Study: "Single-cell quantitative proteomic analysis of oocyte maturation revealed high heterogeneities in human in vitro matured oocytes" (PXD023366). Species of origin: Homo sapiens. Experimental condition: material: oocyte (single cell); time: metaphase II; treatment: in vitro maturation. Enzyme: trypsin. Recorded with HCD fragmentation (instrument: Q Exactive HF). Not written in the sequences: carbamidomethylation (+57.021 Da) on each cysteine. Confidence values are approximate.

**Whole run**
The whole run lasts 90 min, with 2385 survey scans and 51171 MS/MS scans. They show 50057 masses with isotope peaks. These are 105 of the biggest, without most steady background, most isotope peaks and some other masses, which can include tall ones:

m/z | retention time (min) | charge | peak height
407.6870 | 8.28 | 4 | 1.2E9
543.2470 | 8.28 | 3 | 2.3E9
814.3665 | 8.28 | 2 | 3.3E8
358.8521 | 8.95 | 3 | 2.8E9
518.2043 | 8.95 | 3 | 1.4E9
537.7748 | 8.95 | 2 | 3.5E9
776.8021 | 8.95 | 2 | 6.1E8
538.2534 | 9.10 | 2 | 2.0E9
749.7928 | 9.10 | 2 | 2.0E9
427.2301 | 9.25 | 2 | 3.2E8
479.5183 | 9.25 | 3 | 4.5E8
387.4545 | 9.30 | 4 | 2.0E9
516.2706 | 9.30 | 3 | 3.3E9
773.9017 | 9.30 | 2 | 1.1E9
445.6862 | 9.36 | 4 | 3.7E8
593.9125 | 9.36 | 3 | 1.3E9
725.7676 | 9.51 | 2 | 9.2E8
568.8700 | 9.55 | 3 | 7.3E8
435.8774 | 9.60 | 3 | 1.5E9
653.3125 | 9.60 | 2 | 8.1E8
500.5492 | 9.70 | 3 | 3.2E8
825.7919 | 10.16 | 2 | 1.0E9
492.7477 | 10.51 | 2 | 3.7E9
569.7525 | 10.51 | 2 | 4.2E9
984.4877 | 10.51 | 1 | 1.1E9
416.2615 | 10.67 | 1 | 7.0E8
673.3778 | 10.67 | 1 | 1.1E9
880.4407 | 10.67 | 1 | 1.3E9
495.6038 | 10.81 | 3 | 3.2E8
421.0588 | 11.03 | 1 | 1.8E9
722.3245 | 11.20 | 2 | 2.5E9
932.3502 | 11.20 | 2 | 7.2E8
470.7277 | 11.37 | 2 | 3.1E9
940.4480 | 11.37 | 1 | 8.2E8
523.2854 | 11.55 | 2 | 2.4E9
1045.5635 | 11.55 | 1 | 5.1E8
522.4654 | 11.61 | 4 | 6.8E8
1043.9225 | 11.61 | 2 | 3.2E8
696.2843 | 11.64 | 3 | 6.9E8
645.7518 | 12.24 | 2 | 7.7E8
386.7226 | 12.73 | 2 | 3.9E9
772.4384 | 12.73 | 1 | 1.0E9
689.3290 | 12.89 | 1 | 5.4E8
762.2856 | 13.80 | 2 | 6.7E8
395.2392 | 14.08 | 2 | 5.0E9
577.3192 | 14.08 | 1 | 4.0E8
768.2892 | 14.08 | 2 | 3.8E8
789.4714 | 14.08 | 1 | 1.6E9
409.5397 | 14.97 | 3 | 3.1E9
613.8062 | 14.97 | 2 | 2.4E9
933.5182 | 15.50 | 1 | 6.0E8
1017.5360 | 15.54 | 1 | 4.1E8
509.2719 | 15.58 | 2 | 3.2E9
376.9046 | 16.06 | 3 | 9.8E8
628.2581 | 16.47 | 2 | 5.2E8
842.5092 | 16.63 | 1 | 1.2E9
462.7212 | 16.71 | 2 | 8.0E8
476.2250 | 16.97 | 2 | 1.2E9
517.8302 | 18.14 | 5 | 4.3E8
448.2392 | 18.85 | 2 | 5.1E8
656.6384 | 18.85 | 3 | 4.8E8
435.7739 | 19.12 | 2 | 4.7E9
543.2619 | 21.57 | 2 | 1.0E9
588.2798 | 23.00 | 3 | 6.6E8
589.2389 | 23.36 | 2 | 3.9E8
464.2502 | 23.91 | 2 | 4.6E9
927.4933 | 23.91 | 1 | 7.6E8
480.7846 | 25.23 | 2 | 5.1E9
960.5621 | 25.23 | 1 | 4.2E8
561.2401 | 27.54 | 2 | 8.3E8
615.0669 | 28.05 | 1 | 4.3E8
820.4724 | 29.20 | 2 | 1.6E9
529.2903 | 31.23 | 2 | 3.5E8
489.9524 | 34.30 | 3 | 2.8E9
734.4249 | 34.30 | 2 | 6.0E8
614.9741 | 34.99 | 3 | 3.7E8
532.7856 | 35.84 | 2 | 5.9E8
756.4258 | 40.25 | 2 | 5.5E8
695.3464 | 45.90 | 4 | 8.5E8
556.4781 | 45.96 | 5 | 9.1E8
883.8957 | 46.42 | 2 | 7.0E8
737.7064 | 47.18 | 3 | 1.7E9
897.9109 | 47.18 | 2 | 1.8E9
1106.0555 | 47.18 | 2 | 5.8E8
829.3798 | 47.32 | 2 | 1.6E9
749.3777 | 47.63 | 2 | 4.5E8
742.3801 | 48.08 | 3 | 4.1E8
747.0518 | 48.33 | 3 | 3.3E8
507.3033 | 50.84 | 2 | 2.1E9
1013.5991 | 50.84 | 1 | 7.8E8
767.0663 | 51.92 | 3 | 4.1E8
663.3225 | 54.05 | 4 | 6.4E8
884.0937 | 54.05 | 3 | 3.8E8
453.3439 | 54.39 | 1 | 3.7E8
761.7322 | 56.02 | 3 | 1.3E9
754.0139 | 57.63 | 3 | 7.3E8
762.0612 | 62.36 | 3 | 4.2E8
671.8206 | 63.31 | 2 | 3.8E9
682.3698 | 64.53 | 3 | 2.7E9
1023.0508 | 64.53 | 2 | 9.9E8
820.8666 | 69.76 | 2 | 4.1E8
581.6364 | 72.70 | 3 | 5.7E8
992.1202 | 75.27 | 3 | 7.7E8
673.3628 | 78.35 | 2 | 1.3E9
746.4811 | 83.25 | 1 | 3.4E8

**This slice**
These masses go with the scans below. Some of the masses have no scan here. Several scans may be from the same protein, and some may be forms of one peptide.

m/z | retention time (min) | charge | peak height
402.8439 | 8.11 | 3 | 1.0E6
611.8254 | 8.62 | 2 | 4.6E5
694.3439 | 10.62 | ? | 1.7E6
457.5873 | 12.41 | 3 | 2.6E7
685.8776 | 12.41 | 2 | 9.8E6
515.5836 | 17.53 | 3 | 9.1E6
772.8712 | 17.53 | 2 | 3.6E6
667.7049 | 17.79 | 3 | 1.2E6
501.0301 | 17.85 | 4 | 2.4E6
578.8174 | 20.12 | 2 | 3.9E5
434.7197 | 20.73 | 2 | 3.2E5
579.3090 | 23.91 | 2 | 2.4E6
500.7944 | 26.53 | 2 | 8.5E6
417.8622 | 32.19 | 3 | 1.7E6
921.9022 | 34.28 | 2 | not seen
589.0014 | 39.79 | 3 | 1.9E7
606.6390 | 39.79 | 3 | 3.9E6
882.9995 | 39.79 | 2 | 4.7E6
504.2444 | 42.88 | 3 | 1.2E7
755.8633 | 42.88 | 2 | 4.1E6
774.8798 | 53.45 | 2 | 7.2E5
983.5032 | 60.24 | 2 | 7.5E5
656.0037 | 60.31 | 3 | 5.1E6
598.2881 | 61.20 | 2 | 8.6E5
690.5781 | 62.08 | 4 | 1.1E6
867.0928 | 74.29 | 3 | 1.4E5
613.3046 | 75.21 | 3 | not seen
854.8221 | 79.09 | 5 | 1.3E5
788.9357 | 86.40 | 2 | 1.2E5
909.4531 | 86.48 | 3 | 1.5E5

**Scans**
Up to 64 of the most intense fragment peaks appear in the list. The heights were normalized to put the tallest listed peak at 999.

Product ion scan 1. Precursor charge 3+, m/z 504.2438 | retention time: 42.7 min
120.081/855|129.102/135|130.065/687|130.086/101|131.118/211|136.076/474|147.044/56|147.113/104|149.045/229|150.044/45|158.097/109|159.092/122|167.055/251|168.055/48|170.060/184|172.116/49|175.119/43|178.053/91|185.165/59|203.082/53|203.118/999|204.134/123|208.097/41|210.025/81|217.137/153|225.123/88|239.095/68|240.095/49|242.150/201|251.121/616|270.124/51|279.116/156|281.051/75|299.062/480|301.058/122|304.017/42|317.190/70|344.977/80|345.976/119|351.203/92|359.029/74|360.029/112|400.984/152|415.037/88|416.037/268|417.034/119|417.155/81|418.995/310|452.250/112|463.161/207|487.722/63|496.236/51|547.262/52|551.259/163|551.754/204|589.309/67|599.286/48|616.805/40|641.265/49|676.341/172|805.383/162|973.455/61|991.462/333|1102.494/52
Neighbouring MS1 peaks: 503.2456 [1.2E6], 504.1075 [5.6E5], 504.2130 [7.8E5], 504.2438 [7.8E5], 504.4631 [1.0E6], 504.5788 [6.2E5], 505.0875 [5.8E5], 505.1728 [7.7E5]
Best hit: FMLQWESHTFGK
Assignment confidence: 0.99
Alternative assignments: none found
Source protein: NACHT, LRR and PYD domains-containing protein 11 (NLRP11, P59045)
Peaks accounted for: y1 (147.11); y2 (204.13); y3 (351.20); y4 (452.25); y5 (589.31); y6 (676.34); y7 (805.38); y8 (991.46); y8(2+) (496.24); y10(2+) (616.81); b2 (279.12); y1-H2O (129.10); y1-NH3 (130.09); y8-H2O (973.46); y8-NH3(2+) (487.72); y9-NH3 (1102.49); y9-H2O(2+) (551.26); y9-NH3(2+) (551.75); a2 (251.12); F immonium (120.08); W immonium (159.09)

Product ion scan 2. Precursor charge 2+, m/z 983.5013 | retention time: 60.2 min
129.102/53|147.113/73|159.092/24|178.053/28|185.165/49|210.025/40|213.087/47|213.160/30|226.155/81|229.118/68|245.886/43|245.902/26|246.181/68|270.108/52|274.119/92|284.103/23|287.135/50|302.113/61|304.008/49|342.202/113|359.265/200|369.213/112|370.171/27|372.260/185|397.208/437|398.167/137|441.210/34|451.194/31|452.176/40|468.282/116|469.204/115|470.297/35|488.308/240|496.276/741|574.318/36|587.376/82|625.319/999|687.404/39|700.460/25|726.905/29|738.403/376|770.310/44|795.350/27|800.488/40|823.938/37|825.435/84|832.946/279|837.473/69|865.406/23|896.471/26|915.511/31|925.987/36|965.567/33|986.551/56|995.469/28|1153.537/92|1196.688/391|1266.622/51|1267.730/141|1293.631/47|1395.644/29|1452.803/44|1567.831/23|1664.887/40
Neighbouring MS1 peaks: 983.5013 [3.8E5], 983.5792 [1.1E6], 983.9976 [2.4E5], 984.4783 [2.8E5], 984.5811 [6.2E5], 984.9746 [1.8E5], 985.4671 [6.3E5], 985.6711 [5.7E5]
Best hit: DWPDGQAPIADILSDPKK
Assignment confidence: 0.99
Alternative assignments: none found
Source protein: NACHT, LRR and PYD domains-containing protein 11 (NLRP11, P59045)
Peaks accounted for: y1 (147.11); y3 (372.26); y5 (574.32); y6 (687.40); y7 (800.49); y8 (915.51); y9 (986.55); y11 (1196.69); y12 (1267.73); y14 (1452.80); y14(2+) (726.91); y15 (1567.83); y16 (1664.89); y16(2+) (832.95); y17(2+) (925.99); b2 (302.11); b7 (770.31); y1-H2O (129.10); y16-H2O(2+) (823.94); b2-H2O (284.10); a2 (274.12); int(PDG) (270.11); int(DIL) (342.20); int(PIAD) (397.21); int(PDGQ) (398.17); int(PDGQA) (469.20); W immonium (159.09)

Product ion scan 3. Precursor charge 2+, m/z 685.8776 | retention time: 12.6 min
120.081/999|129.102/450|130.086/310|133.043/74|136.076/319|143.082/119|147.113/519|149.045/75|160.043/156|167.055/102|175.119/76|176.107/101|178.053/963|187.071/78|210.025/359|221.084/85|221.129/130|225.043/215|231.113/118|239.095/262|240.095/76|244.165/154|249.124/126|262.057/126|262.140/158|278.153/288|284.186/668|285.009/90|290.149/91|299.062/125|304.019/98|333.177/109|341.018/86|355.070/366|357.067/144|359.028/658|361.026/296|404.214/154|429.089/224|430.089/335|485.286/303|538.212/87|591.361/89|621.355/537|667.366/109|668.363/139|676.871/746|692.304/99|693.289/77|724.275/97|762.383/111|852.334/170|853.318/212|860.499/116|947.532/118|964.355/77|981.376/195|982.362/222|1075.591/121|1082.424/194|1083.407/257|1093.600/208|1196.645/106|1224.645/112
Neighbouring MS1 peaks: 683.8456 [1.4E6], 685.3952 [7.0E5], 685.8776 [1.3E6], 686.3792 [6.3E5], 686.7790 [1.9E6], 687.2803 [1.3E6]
Best hit: EPLIRPTASQMK
Assignment confidence: 0.90
Alternative assignments: none found
Source protein: NACHT, LRR and PYD domains-containing protein 11 (NLRP11, P59045)
Peaks accounted for: y1 (147.11); y2 (278.15); y7 (762.38); y11(2+) (621.36); b10 (1093.60); b11 (1224.65); y1-H2O (129.10); y1-NH3 (130.09); b5-H2O (591.36); b8-H2O (860.50); b9-H2O (947.53); b10-H2O (1075.59); a11 (1196.65); prec-H2O(2+) (676.87)

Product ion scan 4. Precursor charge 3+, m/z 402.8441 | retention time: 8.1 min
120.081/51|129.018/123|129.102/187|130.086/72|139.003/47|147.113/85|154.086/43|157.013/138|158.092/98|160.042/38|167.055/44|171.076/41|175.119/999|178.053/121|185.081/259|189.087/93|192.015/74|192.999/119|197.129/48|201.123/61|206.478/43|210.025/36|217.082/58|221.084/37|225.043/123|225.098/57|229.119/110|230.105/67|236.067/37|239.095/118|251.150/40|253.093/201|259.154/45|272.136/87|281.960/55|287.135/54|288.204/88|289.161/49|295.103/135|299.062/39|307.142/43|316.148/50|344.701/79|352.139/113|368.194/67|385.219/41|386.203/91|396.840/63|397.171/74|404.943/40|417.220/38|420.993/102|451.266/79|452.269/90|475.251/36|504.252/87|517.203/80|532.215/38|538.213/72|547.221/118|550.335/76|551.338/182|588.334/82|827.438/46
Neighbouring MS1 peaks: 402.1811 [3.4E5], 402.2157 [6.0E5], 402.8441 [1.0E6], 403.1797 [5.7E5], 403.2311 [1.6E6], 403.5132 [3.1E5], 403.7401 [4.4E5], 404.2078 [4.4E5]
Best hit: LGIHEDSQNR with a calcium ion in place of two protons (+37.947 Da) (unlocalised)
Assignment confidence: 0.90
Alternative assignments: none found
Source protein: Heat shock protein HSP 90-alpha (HSP90AA1, P07900)
Peaks accounted for: y1 (175.12); y2 (289.16); y3 (417.22); y4 (504.25); y9(2+) (547.22); b6(2+) (352.14); y1-NH3 (158.09); y2-NH3 (272.14); y9-H2O(2+) (538.21); prec-H2O(3+) (396.84); prec-NH3(3+) (397.17)

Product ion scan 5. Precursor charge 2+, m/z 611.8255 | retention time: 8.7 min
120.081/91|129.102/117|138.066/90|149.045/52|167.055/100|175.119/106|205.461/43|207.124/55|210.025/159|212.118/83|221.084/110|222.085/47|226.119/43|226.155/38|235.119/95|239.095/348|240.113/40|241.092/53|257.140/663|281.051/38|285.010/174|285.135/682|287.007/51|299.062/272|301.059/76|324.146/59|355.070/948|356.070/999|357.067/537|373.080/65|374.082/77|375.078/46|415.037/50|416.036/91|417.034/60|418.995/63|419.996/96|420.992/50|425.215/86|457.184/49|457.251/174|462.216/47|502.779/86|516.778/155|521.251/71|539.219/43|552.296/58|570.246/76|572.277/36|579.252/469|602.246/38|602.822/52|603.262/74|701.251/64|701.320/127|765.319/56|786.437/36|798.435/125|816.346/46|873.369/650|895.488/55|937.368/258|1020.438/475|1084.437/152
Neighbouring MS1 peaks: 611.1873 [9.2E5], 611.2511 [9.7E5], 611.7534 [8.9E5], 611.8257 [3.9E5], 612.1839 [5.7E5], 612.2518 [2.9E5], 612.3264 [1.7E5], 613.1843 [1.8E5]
Best hit: KPQITTEPHAT
Assignment confidence: 0.90
Alternative assignments: none found
Source protein: Regulator of G-protein signaling 2 (RGS2, P41220)
Peaks accounted for: y4 (425.22); b2 (226.16); b7 (798.44); b8 (895.49); b9(2+) (516.78); b10(2+) (552.30); prec-H2O(2+) (602.82)
Likely also present: HFGDEDQAM(+15.99)R [z=2] - y1 (175.12); b2 (285.14); b4 (457.18); y4 (521.25); b6 (701.25); y6 (765.32); y8 (937.37); y9 (1084.44)

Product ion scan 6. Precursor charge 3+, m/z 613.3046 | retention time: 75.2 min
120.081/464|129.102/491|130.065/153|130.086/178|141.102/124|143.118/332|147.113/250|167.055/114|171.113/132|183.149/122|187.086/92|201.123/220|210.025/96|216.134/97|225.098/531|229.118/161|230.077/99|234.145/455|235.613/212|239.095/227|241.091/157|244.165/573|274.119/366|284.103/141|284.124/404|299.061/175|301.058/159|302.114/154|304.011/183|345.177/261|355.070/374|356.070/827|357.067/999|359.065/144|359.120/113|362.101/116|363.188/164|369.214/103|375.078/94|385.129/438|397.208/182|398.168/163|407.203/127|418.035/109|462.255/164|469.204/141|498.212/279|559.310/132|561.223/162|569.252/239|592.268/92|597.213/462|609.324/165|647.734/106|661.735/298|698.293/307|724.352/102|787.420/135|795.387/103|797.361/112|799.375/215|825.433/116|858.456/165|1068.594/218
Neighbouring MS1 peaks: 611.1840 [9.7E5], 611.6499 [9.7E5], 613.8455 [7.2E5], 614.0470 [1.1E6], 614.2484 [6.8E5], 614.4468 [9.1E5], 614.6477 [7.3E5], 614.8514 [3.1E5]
Against scan 2, this peptide measures about 128.10 Da lighter. Shared peaks include scan 2's b2 and y1. Shifted by that mass: scan 2's y3 to 244.17 (y2 here), y6 to 559.31 (y5 here), y8 to 787.42 (y7 here), y9 to 858.46 (y8 here), y11 to 1068.59 (y10 here).
Best hit: DWPDGQAPIADILSDPK
Assignment confidence: 0.90
Alternative assignments: none found
Source protein: NACHT, LRR and PYD domains-containing protein 11 (NLRP11, P59045)
Peaks accounted for: y1 (147.11); y2 (244.17); y5 (559.31); y7 (787.42); y8 (858.46); y10 (1068.59); b2 (302.11); y1-H2O (129.10); y1-NH3 (130.09); b2-H2O (284.10); a2 (274.12)

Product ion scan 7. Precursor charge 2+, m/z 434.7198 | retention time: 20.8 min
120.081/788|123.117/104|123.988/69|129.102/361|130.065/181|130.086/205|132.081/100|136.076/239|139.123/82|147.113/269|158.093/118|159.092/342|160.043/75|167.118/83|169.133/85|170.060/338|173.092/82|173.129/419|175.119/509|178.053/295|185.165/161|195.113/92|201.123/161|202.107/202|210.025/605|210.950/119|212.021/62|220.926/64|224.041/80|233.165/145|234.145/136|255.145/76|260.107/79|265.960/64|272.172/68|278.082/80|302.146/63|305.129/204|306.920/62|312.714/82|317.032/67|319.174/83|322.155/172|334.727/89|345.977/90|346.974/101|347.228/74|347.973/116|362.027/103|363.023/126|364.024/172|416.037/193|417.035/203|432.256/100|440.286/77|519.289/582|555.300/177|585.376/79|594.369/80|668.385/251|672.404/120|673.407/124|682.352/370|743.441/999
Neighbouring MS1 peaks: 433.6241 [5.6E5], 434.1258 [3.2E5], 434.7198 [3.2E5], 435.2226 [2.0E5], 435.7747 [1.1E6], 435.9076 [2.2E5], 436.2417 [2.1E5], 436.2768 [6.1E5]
Best hit: WYSLSGR
Assignment confidence: 0.99
Alternative assignments: none found
Source protein: Toll-interacting protein (TOLLIP, Q9H0E2)
Peaks accounted for: y1 (175.12); y3 (319.17); y4 (432.26); y5 (519.29); y6 (682.35); y1-NH3 (158.09); y3-NH3 (302.15); a2 (322.16); Y immonium (136.08); W immonium (159.09)

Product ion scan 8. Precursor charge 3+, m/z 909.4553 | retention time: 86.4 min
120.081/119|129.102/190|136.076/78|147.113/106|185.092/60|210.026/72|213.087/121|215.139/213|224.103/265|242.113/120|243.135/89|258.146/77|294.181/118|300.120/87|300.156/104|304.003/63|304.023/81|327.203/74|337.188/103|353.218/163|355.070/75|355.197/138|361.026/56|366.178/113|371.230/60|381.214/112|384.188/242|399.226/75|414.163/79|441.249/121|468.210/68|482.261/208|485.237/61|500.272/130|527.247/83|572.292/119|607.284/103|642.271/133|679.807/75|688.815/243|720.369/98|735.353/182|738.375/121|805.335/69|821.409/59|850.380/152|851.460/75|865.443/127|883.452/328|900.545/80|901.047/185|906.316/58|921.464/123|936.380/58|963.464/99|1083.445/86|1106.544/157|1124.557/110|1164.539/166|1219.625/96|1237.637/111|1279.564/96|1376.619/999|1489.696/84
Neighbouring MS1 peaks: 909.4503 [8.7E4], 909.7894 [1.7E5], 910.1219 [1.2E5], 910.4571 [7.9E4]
Best hit: EIGVTPASQPGSIIPN(+0.98)SNLDYMFFK
Assignment confidence: 0.95
Alternative assignments: none found
Source protein: NACHT, LRR and PYD domains-containing protein 11 (NLRP11, P59045)
Peaks accounted for: y1 (147.11); y2 (294.18); y3 (441.25); y4 (572.29); y5 (735.35); y6 (850.38); y7 (963.46); y9 (1164.54); y10 (1279.56); y11 (1376.62); y11(2+) (688.82); y12 (1489.70); b2 (243.14); b3 (300.16); b4 (399.23); b5 (500.27); b9 (883.45); b12 (1124.56); b13 (1237.64); y1-H2O (129.10); y11-H2O(2+) (679.81); b4-H2O (381.21); b5-H2O (482.26); b9-H2O (865.44); b12-H2O (1106.54); b13-H2O (1219.63); a2 (215.14); a4 (371.23); int(PN(+0.98)-CO) (185.09); int(PN(+0.98)) (213.09); int(PGS-H2O) (224.10); int(PGS) (242.11); int(GVT) (258.15); int(PN(+0.98)S) (300.12); int(GVTP) (355.20); int(PASQ) (384.19); int(PN(+0.98)SN) (414.16); int(PN(+0.98)SNL) (527.25); int(PN(+0.98)SNLD) (642.27); F immonium (120.08); Y immonium (136.08)

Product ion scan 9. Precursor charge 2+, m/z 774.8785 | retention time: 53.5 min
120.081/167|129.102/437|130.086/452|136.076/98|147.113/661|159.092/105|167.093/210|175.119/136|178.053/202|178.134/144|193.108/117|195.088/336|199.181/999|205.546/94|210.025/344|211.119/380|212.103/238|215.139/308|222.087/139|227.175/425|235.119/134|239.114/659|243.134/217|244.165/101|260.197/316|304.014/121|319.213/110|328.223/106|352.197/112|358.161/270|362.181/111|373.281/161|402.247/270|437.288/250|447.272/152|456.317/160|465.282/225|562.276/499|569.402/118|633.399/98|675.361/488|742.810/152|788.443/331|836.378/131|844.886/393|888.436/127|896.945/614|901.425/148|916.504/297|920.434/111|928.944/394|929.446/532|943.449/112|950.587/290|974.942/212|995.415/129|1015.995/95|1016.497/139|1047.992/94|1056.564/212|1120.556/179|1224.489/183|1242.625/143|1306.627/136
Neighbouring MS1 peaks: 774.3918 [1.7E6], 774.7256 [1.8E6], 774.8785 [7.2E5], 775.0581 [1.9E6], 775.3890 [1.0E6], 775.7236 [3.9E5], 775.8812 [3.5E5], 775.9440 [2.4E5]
Best hit: IEDAGM(+15.99)QLLCGGLR
Assignment confidence: 0.99
Alternative assignments: none found
Source protein: NACHT, LRR and PYD domains-containing protein 11 (NLRP11, P59045)
Peaks accounted for: y1 (175.12); y4 (402.25); y5 (562.28); y6 (675.36); y7 (788.44); y8 (916.50); y10 (1120.56); y12 (1306.63); b2 (243.13); b3 (358.16); y10-CH4SO (1056.56); y12-CH4SO (1242.63); a2 (215.14)

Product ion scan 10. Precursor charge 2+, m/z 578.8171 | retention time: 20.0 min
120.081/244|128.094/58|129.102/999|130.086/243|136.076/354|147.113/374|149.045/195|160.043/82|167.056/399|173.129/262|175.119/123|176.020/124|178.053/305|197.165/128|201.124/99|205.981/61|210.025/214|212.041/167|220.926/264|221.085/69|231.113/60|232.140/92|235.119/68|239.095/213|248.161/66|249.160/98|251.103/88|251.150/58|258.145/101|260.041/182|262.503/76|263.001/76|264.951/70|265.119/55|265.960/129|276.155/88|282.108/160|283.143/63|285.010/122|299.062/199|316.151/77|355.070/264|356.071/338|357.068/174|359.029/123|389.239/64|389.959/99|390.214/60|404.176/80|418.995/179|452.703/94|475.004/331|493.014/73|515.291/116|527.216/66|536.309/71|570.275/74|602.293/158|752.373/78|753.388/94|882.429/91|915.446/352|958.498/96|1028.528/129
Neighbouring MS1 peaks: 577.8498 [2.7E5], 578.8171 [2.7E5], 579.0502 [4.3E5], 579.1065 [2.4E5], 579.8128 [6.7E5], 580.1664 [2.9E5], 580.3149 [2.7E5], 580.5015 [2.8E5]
Best hit: KIYTDFIEK
Assignment confidence: 0.99
Alternative assignments: none found
Source protein: Regulator of G-protein signaling 2 (RGS2, P41220)
Peaks accounted for: y1 (147.11); y2 (276.16); y3 (389.24); y4 (536.31); y7 (915.45); y8 (1028.53); y1-H2O (129.10); y1-NH3 (130.09); y2-H2O (258.15); int(YTDF) (527.22); F immonium (120.08); Y immonium (136.08)

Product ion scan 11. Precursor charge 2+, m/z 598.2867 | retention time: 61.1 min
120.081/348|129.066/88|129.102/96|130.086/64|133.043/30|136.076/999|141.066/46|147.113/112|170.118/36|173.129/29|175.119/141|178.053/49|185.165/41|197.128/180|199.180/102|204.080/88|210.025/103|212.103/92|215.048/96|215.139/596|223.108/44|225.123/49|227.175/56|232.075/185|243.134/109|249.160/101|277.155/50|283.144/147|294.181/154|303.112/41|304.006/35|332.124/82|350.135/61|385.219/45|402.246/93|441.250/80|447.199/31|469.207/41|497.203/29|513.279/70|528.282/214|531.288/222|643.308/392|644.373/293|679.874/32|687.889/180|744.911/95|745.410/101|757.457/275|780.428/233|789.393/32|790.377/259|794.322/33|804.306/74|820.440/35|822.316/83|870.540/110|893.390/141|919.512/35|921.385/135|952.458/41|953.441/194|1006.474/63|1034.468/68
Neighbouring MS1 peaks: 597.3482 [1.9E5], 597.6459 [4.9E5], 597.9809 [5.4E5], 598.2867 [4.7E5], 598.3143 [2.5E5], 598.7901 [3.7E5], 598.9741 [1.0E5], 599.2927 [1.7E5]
Best hit: EIYFN(+0.98)SFFK
Assignment confidence: 0.99
Alternative assignments: none found
Source protein: NACHT, LRR and PYD domains-containing protein 11 (NLRP11, P59045)
Peaks accounted for: y1 (147.11); y2 (294.18); y3 (441.25); y4 (528.28); y5 (643.31); y6 (790.38); y7 (953.44); b2 (243.13); y1-H2O (129.10); y1-NH3 (130.09); y2-NH3 (277.16); b2-H2O (225.12); a2 (215.14); int(FN(+0.98)S-H2O) (332.12); int(FN(+0.98)S) (350.14); int(FN(+0.98)SF) (497.20); F immonium (120.08); Y immonium (136.08)

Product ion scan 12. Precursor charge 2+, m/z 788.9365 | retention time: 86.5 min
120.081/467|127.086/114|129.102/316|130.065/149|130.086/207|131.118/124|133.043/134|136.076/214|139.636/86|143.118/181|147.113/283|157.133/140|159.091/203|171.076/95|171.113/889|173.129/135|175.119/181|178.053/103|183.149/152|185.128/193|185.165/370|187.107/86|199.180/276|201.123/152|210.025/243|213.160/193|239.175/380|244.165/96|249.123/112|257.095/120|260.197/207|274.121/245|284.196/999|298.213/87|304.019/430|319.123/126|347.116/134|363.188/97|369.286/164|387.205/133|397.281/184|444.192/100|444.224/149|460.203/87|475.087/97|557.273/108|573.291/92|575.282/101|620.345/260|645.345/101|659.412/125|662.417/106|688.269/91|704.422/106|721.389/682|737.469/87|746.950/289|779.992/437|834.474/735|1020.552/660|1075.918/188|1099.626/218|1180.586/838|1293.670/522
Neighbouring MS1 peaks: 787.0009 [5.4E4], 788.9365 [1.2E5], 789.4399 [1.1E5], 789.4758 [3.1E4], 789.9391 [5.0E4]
Best hit: VAILCWITCTVLK
Assignment confidence: 0.99
Alternative assignments: none found
Source protein: NACHT, LRR and PYD domains-containing protein 11 (NLRP11, P59045)
Peaks accounted for: y1 (147.11); y2 (260.20); y5 (620.35); y6 (721.39); y7 (834.47); y8 (1020.55); y9 (1180.59); y10 (1293.67); b2 (171.11); b3 (284.20); b4 (397.28); y1-H2O (129.10); y1-NH3 (130.09); a2 (143.12); a4 (369.29); int(AI-CO) (157.13); int(TV-CO) (173.13); int(AI) (185.13); int(VL-CO) (185.17); int(TV) (201.12); int(VL) (213.16); int(LC) (274.12); int(AIL) (298.21); int(CW-CO) (319.12); int(CW) (347.12); int(ILC) (387.21); int(LCW) (460.20); C(cam) immonium (133.04); W immonium (159.09)

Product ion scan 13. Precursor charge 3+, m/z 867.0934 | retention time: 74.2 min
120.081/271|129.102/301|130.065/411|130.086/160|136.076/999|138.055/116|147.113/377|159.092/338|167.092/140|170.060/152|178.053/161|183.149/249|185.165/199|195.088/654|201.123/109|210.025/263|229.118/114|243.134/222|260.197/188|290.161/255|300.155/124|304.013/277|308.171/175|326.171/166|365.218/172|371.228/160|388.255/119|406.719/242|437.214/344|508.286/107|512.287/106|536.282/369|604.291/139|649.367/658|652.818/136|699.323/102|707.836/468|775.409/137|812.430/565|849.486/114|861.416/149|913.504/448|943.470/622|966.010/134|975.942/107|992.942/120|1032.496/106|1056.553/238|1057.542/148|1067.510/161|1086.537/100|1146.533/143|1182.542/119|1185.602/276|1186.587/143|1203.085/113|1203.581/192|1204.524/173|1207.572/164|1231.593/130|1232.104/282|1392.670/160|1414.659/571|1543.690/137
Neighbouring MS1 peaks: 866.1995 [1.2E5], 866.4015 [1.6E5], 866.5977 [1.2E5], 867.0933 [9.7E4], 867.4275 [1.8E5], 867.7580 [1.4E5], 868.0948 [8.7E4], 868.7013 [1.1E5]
Best hit: HGLEVIYMIEPIDEYCVQQLK + a sodium ion in place of a proton (+21.982 Da) (site open)
Assignment confidence: 0.90
Alternative assignments: none found
Source protein: Heat shock protein HSP 90-alpha (HSP90AA1, P07900)
Peaks accounted for: y1 (147.11); y2 (260.20); y3 (388.26); y6 (775.41); y8 (1067.51); y9 (1182.54); y11 (1392.67); y12 (1543.69); y15(2+) (975.94); y16(2+) (1032.50); y19(2+) (1203.09); y20(2+) (1231.59); b2 (195.09); b3 (308.17); b4 (437.21); b5 (536.28); b6 (649.37); b7 (812.43); b7(2+) (406.72); b8 (943.47); b9 (1056.55); b10 (1207.57); b10(2+) (604.29); b11(2+) (652.82); b16(2+) (992.94); y1-H2O (129.10); y1-NH3 (130.09); y3-NH3 (371.23); b3-H2O (290.16); a2 (167.09); a5 (508.29); prec-NH3(3+) (861.42); int(EV-CO) (201.12); int(EV) (229.12); int(LE) (243.13); int(GLE) (300.16); int(PID) (326.17); Y immonium (136.08); y19(2+) 13C (1203.58); y20(2+) 13C (1232.10)

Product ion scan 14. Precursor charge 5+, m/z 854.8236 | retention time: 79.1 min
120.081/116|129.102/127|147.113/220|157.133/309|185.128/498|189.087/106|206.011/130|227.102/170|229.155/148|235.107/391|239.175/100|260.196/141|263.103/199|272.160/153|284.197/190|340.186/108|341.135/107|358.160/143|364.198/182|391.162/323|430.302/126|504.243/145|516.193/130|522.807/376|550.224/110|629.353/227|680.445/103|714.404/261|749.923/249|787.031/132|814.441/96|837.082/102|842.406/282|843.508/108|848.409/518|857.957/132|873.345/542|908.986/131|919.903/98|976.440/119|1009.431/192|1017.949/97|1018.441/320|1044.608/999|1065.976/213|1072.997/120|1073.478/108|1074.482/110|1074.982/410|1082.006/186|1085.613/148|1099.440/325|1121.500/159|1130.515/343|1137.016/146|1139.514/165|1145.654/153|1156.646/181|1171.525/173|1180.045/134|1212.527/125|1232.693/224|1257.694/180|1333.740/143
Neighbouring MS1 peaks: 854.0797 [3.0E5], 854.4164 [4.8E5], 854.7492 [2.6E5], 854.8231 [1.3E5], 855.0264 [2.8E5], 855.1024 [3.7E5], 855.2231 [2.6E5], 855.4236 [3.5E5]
Best hit: DFQLCCQTPTDLHAHFLADALTSEAGLTANQYHLGLLK
Assignment confidence: 0.90
Alternative assignments: none found
Source protein: NACHT, LRR and PYD domains-containing protein 11 (NLRP11, P59045)
Peaks accounted for: y1 (147.11); y2 (260.20); y4 (430.30); y6 (680.45); y7 (843.51); y9 (1085.61); y10 (1156.65); y11 (1257.69); y11(2+) (629.35); y13(2+) (714.40); y14(2+) (749.92); y15(2+) (814.44); y16(2+) (857.96); b2 (263.10); b3 (391.16); b4 (504.24); b20(2+) (1171.53); y1-H2O (129.10); a2 (235.11); int(GLT) (272.16); int(LGL) (284.20); F immonium (120.08)

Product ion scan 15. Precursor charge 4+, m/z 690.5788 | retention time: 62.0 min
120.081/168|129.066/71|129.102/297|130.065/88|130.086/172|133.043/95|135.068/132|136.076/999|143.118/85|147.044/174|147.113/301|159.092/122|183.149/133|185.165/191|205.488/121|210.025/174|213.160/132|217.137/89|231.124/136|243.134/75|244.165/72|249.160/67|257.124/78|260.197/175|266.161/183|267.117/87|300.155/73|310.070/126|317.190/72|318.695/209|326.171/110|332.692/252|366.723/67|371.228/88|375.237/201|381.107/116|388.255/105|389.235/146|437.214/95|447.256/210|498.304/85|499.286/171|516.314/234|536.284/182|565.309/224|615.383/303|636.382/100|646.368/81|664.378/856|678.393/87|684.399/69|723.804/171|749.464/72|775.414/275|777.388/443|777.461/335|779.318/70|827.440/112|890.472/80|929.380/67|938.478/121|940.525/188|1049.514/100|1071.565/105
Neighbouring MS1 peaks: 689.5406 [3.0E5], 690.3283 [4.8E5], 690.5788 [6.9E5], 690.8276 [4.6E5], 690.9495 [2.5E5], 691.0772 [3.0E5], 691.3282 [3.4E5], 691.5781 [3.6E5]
Relative to scan 13, the neutral mass is about 160.03 Da heavier. The peaks in common include that scan's y1, y2, y3 and y6.
Best hit: KHGLEVIYM(+15.99)IEPIDEYCVQQLK, carrying a calcium ion in place of two protons (+37.947 Da) at an undetermined site
Assignment confidence: 0.65
Alternative assignments: KHGLEVIYMIEP(+15.99)IDEYCVQQLK + a calcium ion in place of two protons (+37.947 Da) (site open) - 0.20
The peaks do not settle the modification site.
Source protein: Heat shock protein HSP 90-alpha (HSP90AA1, P07900)
Peaks accounted for, taking the likeliest candidate: y1 (147.11); y2 (260.20); y3 (388.26); y4 (516.31); y5 (615.38); y6 (775.41); y7 (938.48); b2 (266.16); b5 (565.31); b6 (664.38); b6(2+) (332.69); b7 (777.46); b7(2+) (389.24); b8 (940.53); y1-H2O (129.10); y1-NH3 (130.09); y3-NH3 (371.23); y4-H2O (498.30); y4-NH3 (499.29); y8-H2O (1049.51); b6-H2O (646.37); a6 (636.38); a7 (749.46); int(VI-CO) (185.17); int(VI) (213.16); int(LE) (243.13); int(QQ) (257.12); int(GLE) (300.16); int(PID) (326.17); int(HGLE) (437.21); C(cam) immonium (133.04); Y immonium (136.08)

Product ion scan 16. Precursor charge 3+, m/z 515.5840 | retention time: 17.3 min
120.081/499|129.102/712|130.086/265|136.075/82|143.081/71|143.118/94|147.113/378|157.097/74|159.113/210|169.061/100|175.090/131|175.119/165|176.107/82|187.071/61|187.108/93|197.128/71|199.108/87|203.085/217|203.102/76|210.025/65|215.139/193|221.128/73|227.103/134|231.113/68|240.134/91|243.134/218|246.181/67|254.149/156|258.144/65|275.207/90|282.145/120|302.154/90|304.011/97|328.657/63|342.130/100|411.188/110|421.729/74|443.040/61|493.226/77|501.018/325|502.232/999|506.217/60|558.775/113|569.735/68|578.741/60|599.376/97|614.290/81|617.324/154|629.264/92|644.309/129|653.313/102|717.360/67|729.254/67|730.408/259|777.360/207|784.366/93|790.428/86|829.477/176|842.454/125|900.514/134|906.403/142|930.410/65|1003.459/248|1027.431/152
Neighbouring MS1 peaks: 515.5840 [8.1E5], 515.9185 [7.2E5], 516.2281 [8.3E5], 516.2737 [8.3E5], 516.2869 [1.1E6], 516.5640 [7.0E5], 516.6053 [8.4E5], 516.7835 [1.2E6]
Best hit: EGLELPEDEEEKK
Assignment confidence: 0.99
Alternative assignments: none found
Source protein: Heat shock protein HSP 90-alpha (HSP90AA1, P07900) (or a close relative)
Peaks accounted for: y1 (147.11); y2 (275.21); y6 (777.36); y7 (906.40); y8 (1003.46); y8(2+) (502.23); y9(2+) (558.78); b2 (187.07); y1-H2O (129.10); y1-NH3 (130.09); y4-H2O(2+) (258.14); y8-H2O(2+) (493.23); y10-H2O(2+) (614.29); b2-H2O (169.06); b3-H2O (282.15); b4-H2O (411.19); int(PED) (342.13); int(PEDEEE) (729.25)
Likely also present: MAVLNEQVK [z=2] - b2 (203.09); y2 (246.18); b3 (302.15); y5 (617.32); y6 (730.41); y7 (829.48); y8 (900.51)

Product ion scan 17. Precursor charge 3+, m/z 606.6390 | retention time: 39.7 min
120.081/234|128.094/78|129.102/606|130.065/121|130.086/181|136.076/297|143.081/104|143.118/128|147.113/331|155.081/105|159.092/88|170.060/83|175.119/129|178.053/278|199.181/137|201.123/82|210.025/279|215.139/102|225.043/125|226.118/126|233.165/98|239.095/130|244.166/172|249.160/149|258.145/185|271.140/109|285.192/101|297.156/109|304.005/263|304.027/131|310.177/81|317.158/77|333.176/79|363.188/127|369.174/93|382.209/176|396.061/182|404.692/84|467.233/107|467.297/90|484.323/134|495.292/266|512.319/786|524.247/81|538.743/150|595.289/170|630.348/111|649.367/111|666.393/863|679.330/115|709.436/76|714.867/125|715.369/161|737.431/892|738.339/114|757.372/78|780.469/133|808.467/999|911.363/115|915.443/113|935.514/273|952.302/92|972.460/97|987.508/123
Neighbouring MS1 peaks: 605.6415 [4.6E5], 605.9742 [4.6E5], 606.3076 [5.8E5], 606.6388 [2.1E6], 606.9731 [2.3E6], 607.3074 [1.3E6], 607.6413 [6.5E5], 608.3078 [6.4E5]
Best hit: not identified

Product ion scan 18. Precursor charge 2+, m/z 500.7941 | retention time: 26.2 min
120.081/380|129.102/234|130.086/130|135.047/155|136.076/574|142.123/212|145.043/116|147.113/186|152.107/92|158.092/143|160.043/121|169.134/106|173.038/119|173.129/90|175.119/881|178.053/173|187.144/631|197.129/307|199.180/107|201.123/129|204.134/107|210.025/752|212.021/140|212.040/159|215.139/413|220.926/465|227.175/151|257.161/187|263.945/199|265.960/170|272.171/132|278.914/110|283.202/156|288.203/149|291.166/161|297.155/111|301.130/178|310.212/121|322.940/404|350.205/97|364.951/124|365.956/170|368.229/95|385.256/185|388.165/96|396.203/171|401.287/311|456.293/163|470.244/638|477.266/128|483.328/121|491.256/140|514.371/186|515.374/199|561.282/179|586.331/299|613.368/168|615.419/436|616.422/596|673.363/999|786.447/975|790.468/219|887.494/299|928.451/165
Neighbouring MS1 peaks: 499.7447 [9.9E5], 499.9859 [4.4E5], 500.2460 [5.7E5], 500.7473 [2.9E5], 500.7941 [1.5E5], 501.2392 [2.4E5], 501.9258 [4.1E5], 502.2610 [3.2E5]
Best hit: LTLSSNPLR
Assignment confidence: 0.99
Alternative assignments: none found
Source protein: NACHT, LRR and PYD domains-containing protein 11 (NLRP11, P59045)
Peaks accounted for: y1 (175.12); y2 (288.20); y3 (385.26); y5 (586.33); y6 (673.36); y7 (786.45); y8 (887.49); b2 (215.14); y1-NH3 (158.09); y3-NH3 (368.23); b2-H2O (197.13); b3-H2O (310.21); a2 (187.14)

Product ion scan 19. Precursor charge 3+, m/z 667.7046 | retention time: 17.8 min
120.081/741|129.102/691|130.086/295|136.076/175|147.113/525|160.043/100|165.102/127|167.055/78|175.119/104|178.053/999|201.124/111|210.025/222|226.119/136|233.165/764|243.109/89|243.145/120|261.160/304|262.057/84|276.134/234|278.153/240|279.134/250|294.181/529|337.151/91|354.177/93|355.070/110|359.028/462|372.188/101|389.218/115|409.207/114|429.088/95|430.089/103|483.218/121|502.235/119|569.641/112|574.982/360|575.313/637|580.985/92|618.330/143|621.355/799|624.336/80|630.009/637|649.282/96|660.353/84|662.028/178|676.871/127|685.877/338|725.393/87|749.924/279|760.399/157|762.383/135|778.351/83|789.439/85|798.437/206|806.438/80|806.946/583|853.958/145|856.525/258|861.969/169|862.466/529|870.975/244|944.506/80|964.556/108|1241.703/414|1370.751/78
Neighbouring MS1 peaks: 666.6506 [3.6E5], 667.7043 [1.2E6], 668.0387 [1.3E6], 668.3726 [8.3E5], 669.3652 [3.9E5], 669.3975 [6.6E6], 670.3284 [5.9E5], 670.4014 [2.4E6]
Compared with scan 3, this peptide measures about 630.35 Da heavier. Shared peaks include that scan's y1, y2, y7 and y11(2+).
Best hit: IFQNKEPLIRPTASQMK
Assignment confidence: 0.99
Alternative assignments: none found
Source protein: NACHT, LRR and PYD domains-containing protein 11 (NLRP11, P59045)
Peaks accounted for: y1 (147.11); y2 (278.15); y7 (762.38); y11 (1241.70); y11(2+) (621.36); y12 (1370.75); y12(2+) (685.88); y13(2+) (749.92); y14(2+) (806.95); y15(2+) (870.98); y15(3+) (580.99); y16(2+) (944.51); y16(3+) (630.01); b2 (261.16); b3 (389.22); b6 (760.40); y1-H2O (129.10); y1-NH3 (130.09); y12-H2O(2+) (676.87); y15-H2O(2+) (861.97); b3-NH3 (372.19); b14-H2O(2+) (789.44); b15-NH3(2+) (853.96); a2 (233.17); prec-NH3(3+) (662.03); int(QN) (243.11); int(NK) (243.15); int(FQ) (276.13); F immonium (120.08)

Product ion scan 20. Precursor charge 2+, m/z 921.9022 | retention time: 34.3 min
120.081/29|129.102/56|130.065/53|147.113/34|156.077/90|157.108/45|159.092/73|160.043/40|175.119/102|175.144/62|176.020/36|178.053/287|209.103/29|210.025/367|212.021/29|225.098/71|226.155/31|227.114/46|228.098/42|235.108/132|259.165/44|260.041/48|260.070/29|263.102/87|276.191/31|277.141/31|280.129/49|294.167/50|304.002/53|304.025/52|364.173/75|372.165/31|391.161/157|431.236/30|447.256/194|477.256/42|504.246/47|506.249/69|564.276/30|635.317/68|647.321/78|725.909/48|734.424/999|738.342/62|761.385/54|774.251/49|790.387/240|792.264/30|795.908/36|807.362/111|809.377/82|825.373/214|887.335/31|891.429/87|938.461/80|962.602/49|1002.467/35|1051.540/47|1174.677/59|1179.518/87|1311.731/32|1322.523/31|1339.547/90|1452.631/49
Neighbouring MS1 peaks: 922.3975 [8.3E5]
Relative to scan 14, the neutral mass is about 2427.29 Da lighter. The peaks in common include scan 14's b2, b3 and b4.
Best hit: DFQLCCQTPTDLHAH
Assignment confidence: 0.99
Alternative assignments: none found
Source protein: NACHT, LRR and PYD domains-containing protein 11 (NLRP11, P59045)
Peaks accounted for: y1 (156.08); y2 (227.11); y3 (364.17); y4 (477.26); y7 (790.39); y8 (891.43); y10 (1179.52); y11 (1339.55); y12 (1452.63); b2 (263.10); b3 (391.16); b4 (504.25); y2-H2O (209.10); y9-NH3 (1002.47); y11-NH3 (1322.52); a2 (235.11); int(PTDLH) (564.28); int(PTDLHA) (635.32); F immonium (120.08)

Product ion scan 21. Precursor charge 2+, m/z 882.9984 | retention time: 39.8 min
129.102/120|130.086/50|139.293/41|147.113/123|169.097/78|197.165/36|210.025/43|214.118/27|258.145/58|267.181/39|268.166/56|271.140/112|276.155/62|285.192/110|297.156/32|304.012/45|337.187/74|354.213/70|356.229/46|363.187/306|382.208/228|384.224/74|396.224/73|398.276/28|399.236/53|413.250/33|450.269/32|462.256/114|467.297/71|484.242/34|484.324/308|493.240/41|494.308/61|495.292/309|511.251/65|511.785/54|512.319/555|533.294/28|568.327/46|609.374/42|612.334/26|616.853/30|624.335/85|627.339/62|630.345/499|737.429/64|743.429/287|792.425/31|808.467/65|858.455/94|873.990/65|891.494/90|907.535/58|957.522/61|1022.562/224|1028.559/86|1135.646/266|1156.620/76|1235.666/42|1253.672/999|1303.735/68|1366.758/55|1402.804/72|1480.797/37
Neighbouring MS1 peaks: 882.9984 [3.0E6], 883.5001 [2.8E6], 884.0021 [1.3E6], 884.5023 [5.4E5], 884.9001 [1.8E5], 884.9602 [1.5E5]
Best hit: KGVNLPGAAVDLPAVSEK
Assignment confidence: 0.99
Alternative assignments: none found
Source protein: Pyruvate kinase PKM (PKM, P14618)
Peaks accounted for: y1 (147.11); y2 (276.16); y3 (363.19); y4 (462.26); y5 (533.29); y6 (630.35); y7 (743.43); y8 (858.46); y9 (957.52); y10 (1028.56); y12 (1156.62); y13 (1253.67); y13(2+) (627.34); y14 (1366.76); y15 (1480.80); b3 (285.19); b4 (399.24); b5 (512.32); b6 (609.37); b8 (737.43); b9 (808.47); b10 (907.54); b11 (1022.56); b11(2+) (511.79); b12 (1135.65); b12(2+) (568.33); b13(2+) (616.85); b14 (1303.74); b15 (1402.80); y1-H2O (129.10); y1-NH3 (130.09); y2-H2O (258.15); y6-H2O (612.33); y13-H2O (1235.67); b2-NH3 (169.10); b3-H2O (267.18); b3-NH3 (268.17); b4-NH3 (382.21); b5-H2O (494.31); b5-NH3 (495.29); b9-NH3(2+) (396.22); a5 (484.32); prec-H2O(2+) (873.99); int(VN) (214.12); int(GVN) (271.14); int(PGAA) (297.16); int(GVNL) (384.22); int(PAVSE) (484.24); int(PGAAVD) (511.25)

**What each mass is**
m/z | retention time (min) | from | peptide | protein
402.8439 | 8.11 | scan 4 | LGIHEDSQNR with a calcium ion in place of two protons (+37.947 Da); the site is not settled | HSP90AA1
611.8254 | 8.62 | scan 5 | KPQITTEPHAT | RGS2
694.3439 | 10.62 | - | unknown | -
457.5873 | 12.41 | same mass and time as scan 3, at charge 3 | EPLIRPTASQMK | NLRP11
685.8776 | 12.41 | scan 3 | EPLIRPTASQMK | NLRP11
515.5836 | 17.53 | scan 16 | EGLELPEDEEEKK | HSP90AA1 (or a close relative)
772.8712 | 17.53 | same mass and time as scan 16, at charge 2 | EGLELPEDEEEKK | HSP90AA1 (or a close relative)
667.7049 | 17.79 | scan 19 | IFQNKEPLIRPTASQMK | NLRP11
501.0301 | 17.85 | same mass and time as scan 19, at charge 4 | IFQNKEPLIRPTASQMK | NLRP11
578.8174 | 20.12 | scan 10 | KIYTDFIEK | RGS2
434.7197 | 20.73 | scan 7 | WYSLSGR | TOLLIP
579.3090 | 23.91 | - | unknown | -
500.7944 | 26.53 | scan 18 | LTLSSNPLR | NLRP11
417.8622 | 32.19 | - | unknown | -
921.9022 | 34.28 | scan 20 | DFQLCCQTPTDLHAH | NLRP11
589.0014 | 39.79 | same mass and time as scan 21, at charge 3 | KGVNLPGAAVDLPAVSEK | PKM
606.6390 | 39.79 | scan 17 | unknown | -
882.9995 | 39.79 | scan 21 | KGVNLPGAAVDLPAVSEK | PKM
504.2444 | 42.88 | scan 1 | FMLQWESHTFGK | NLRP11
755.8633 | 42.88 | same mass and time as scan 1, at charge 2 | FMLQWESHTFGK | NLRP11
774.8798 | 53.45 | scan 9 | IEDAGM(+15.99)QLLCGGLR | NLRP11
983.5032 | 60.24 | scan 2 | DWPDGQAPIADILSDPKK | NLRP11
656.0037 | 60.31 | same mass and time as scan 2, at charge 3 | DWPDGQAPIADILSDPKK | NLRP11
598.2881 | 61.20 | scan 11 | EIYFN(+0.98)SFFK | NLRP11
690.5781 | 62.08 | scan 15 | KHGLEVIYM(+15.99)IEPIDEYCVQQLK, carrying a calcium ion in place of two protons (+37.947 Da) at an undetermined site (site uncertain) | HSP90AA1
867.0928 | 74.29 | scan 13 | HGLEVIYMIEPIDEYCVQQLK + a sodium ion in place of a proton (+21.982 Da) (site open) | HSP90AA1
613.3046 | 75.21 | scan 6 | DWPDGQAPIADILSDPK | NLRP11
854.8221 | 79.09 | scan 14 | DFQLCCQTPTDLHAHFLADALTSEAGLTANQYHLGLLK | NLRP11
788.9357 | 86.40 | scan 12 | VAILCWITCTVLK | NLRP11
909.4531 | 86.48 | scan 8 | EIGVTPASQPGSIIPN(+0.98)SNLDYMFFK | NLRP11

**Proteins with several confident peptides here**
- Scans 1, 2, 3, 6, 8, 9, 11, 12, 14, 18, 19 and 20: 12 peptides of NACHT, LRR and PYD domains-containing protein 11 (NLRP11, P59045). These scans cover residues 104-115, 206-223, 306-314, 338-350, 358-395, 601-617, 751-759, 872-885 and 990-1014 of its 1033 residues.
- Scans 4, 13, 15 and 16: 4 peptides of Heat shock protein HSP 90-alpha (HSP90AA1, P07900). These scans cover residues 447-456, 513-534 and 547-559 of its 732 residues. 1 of the peptides could also come from a close relative.
- Scans 5 and 10: 2 peptides of Regulator of G-protein signaling 2 (RGS2, P41220). These scans cover residues 134-142 and 201-211 of its 211 residues.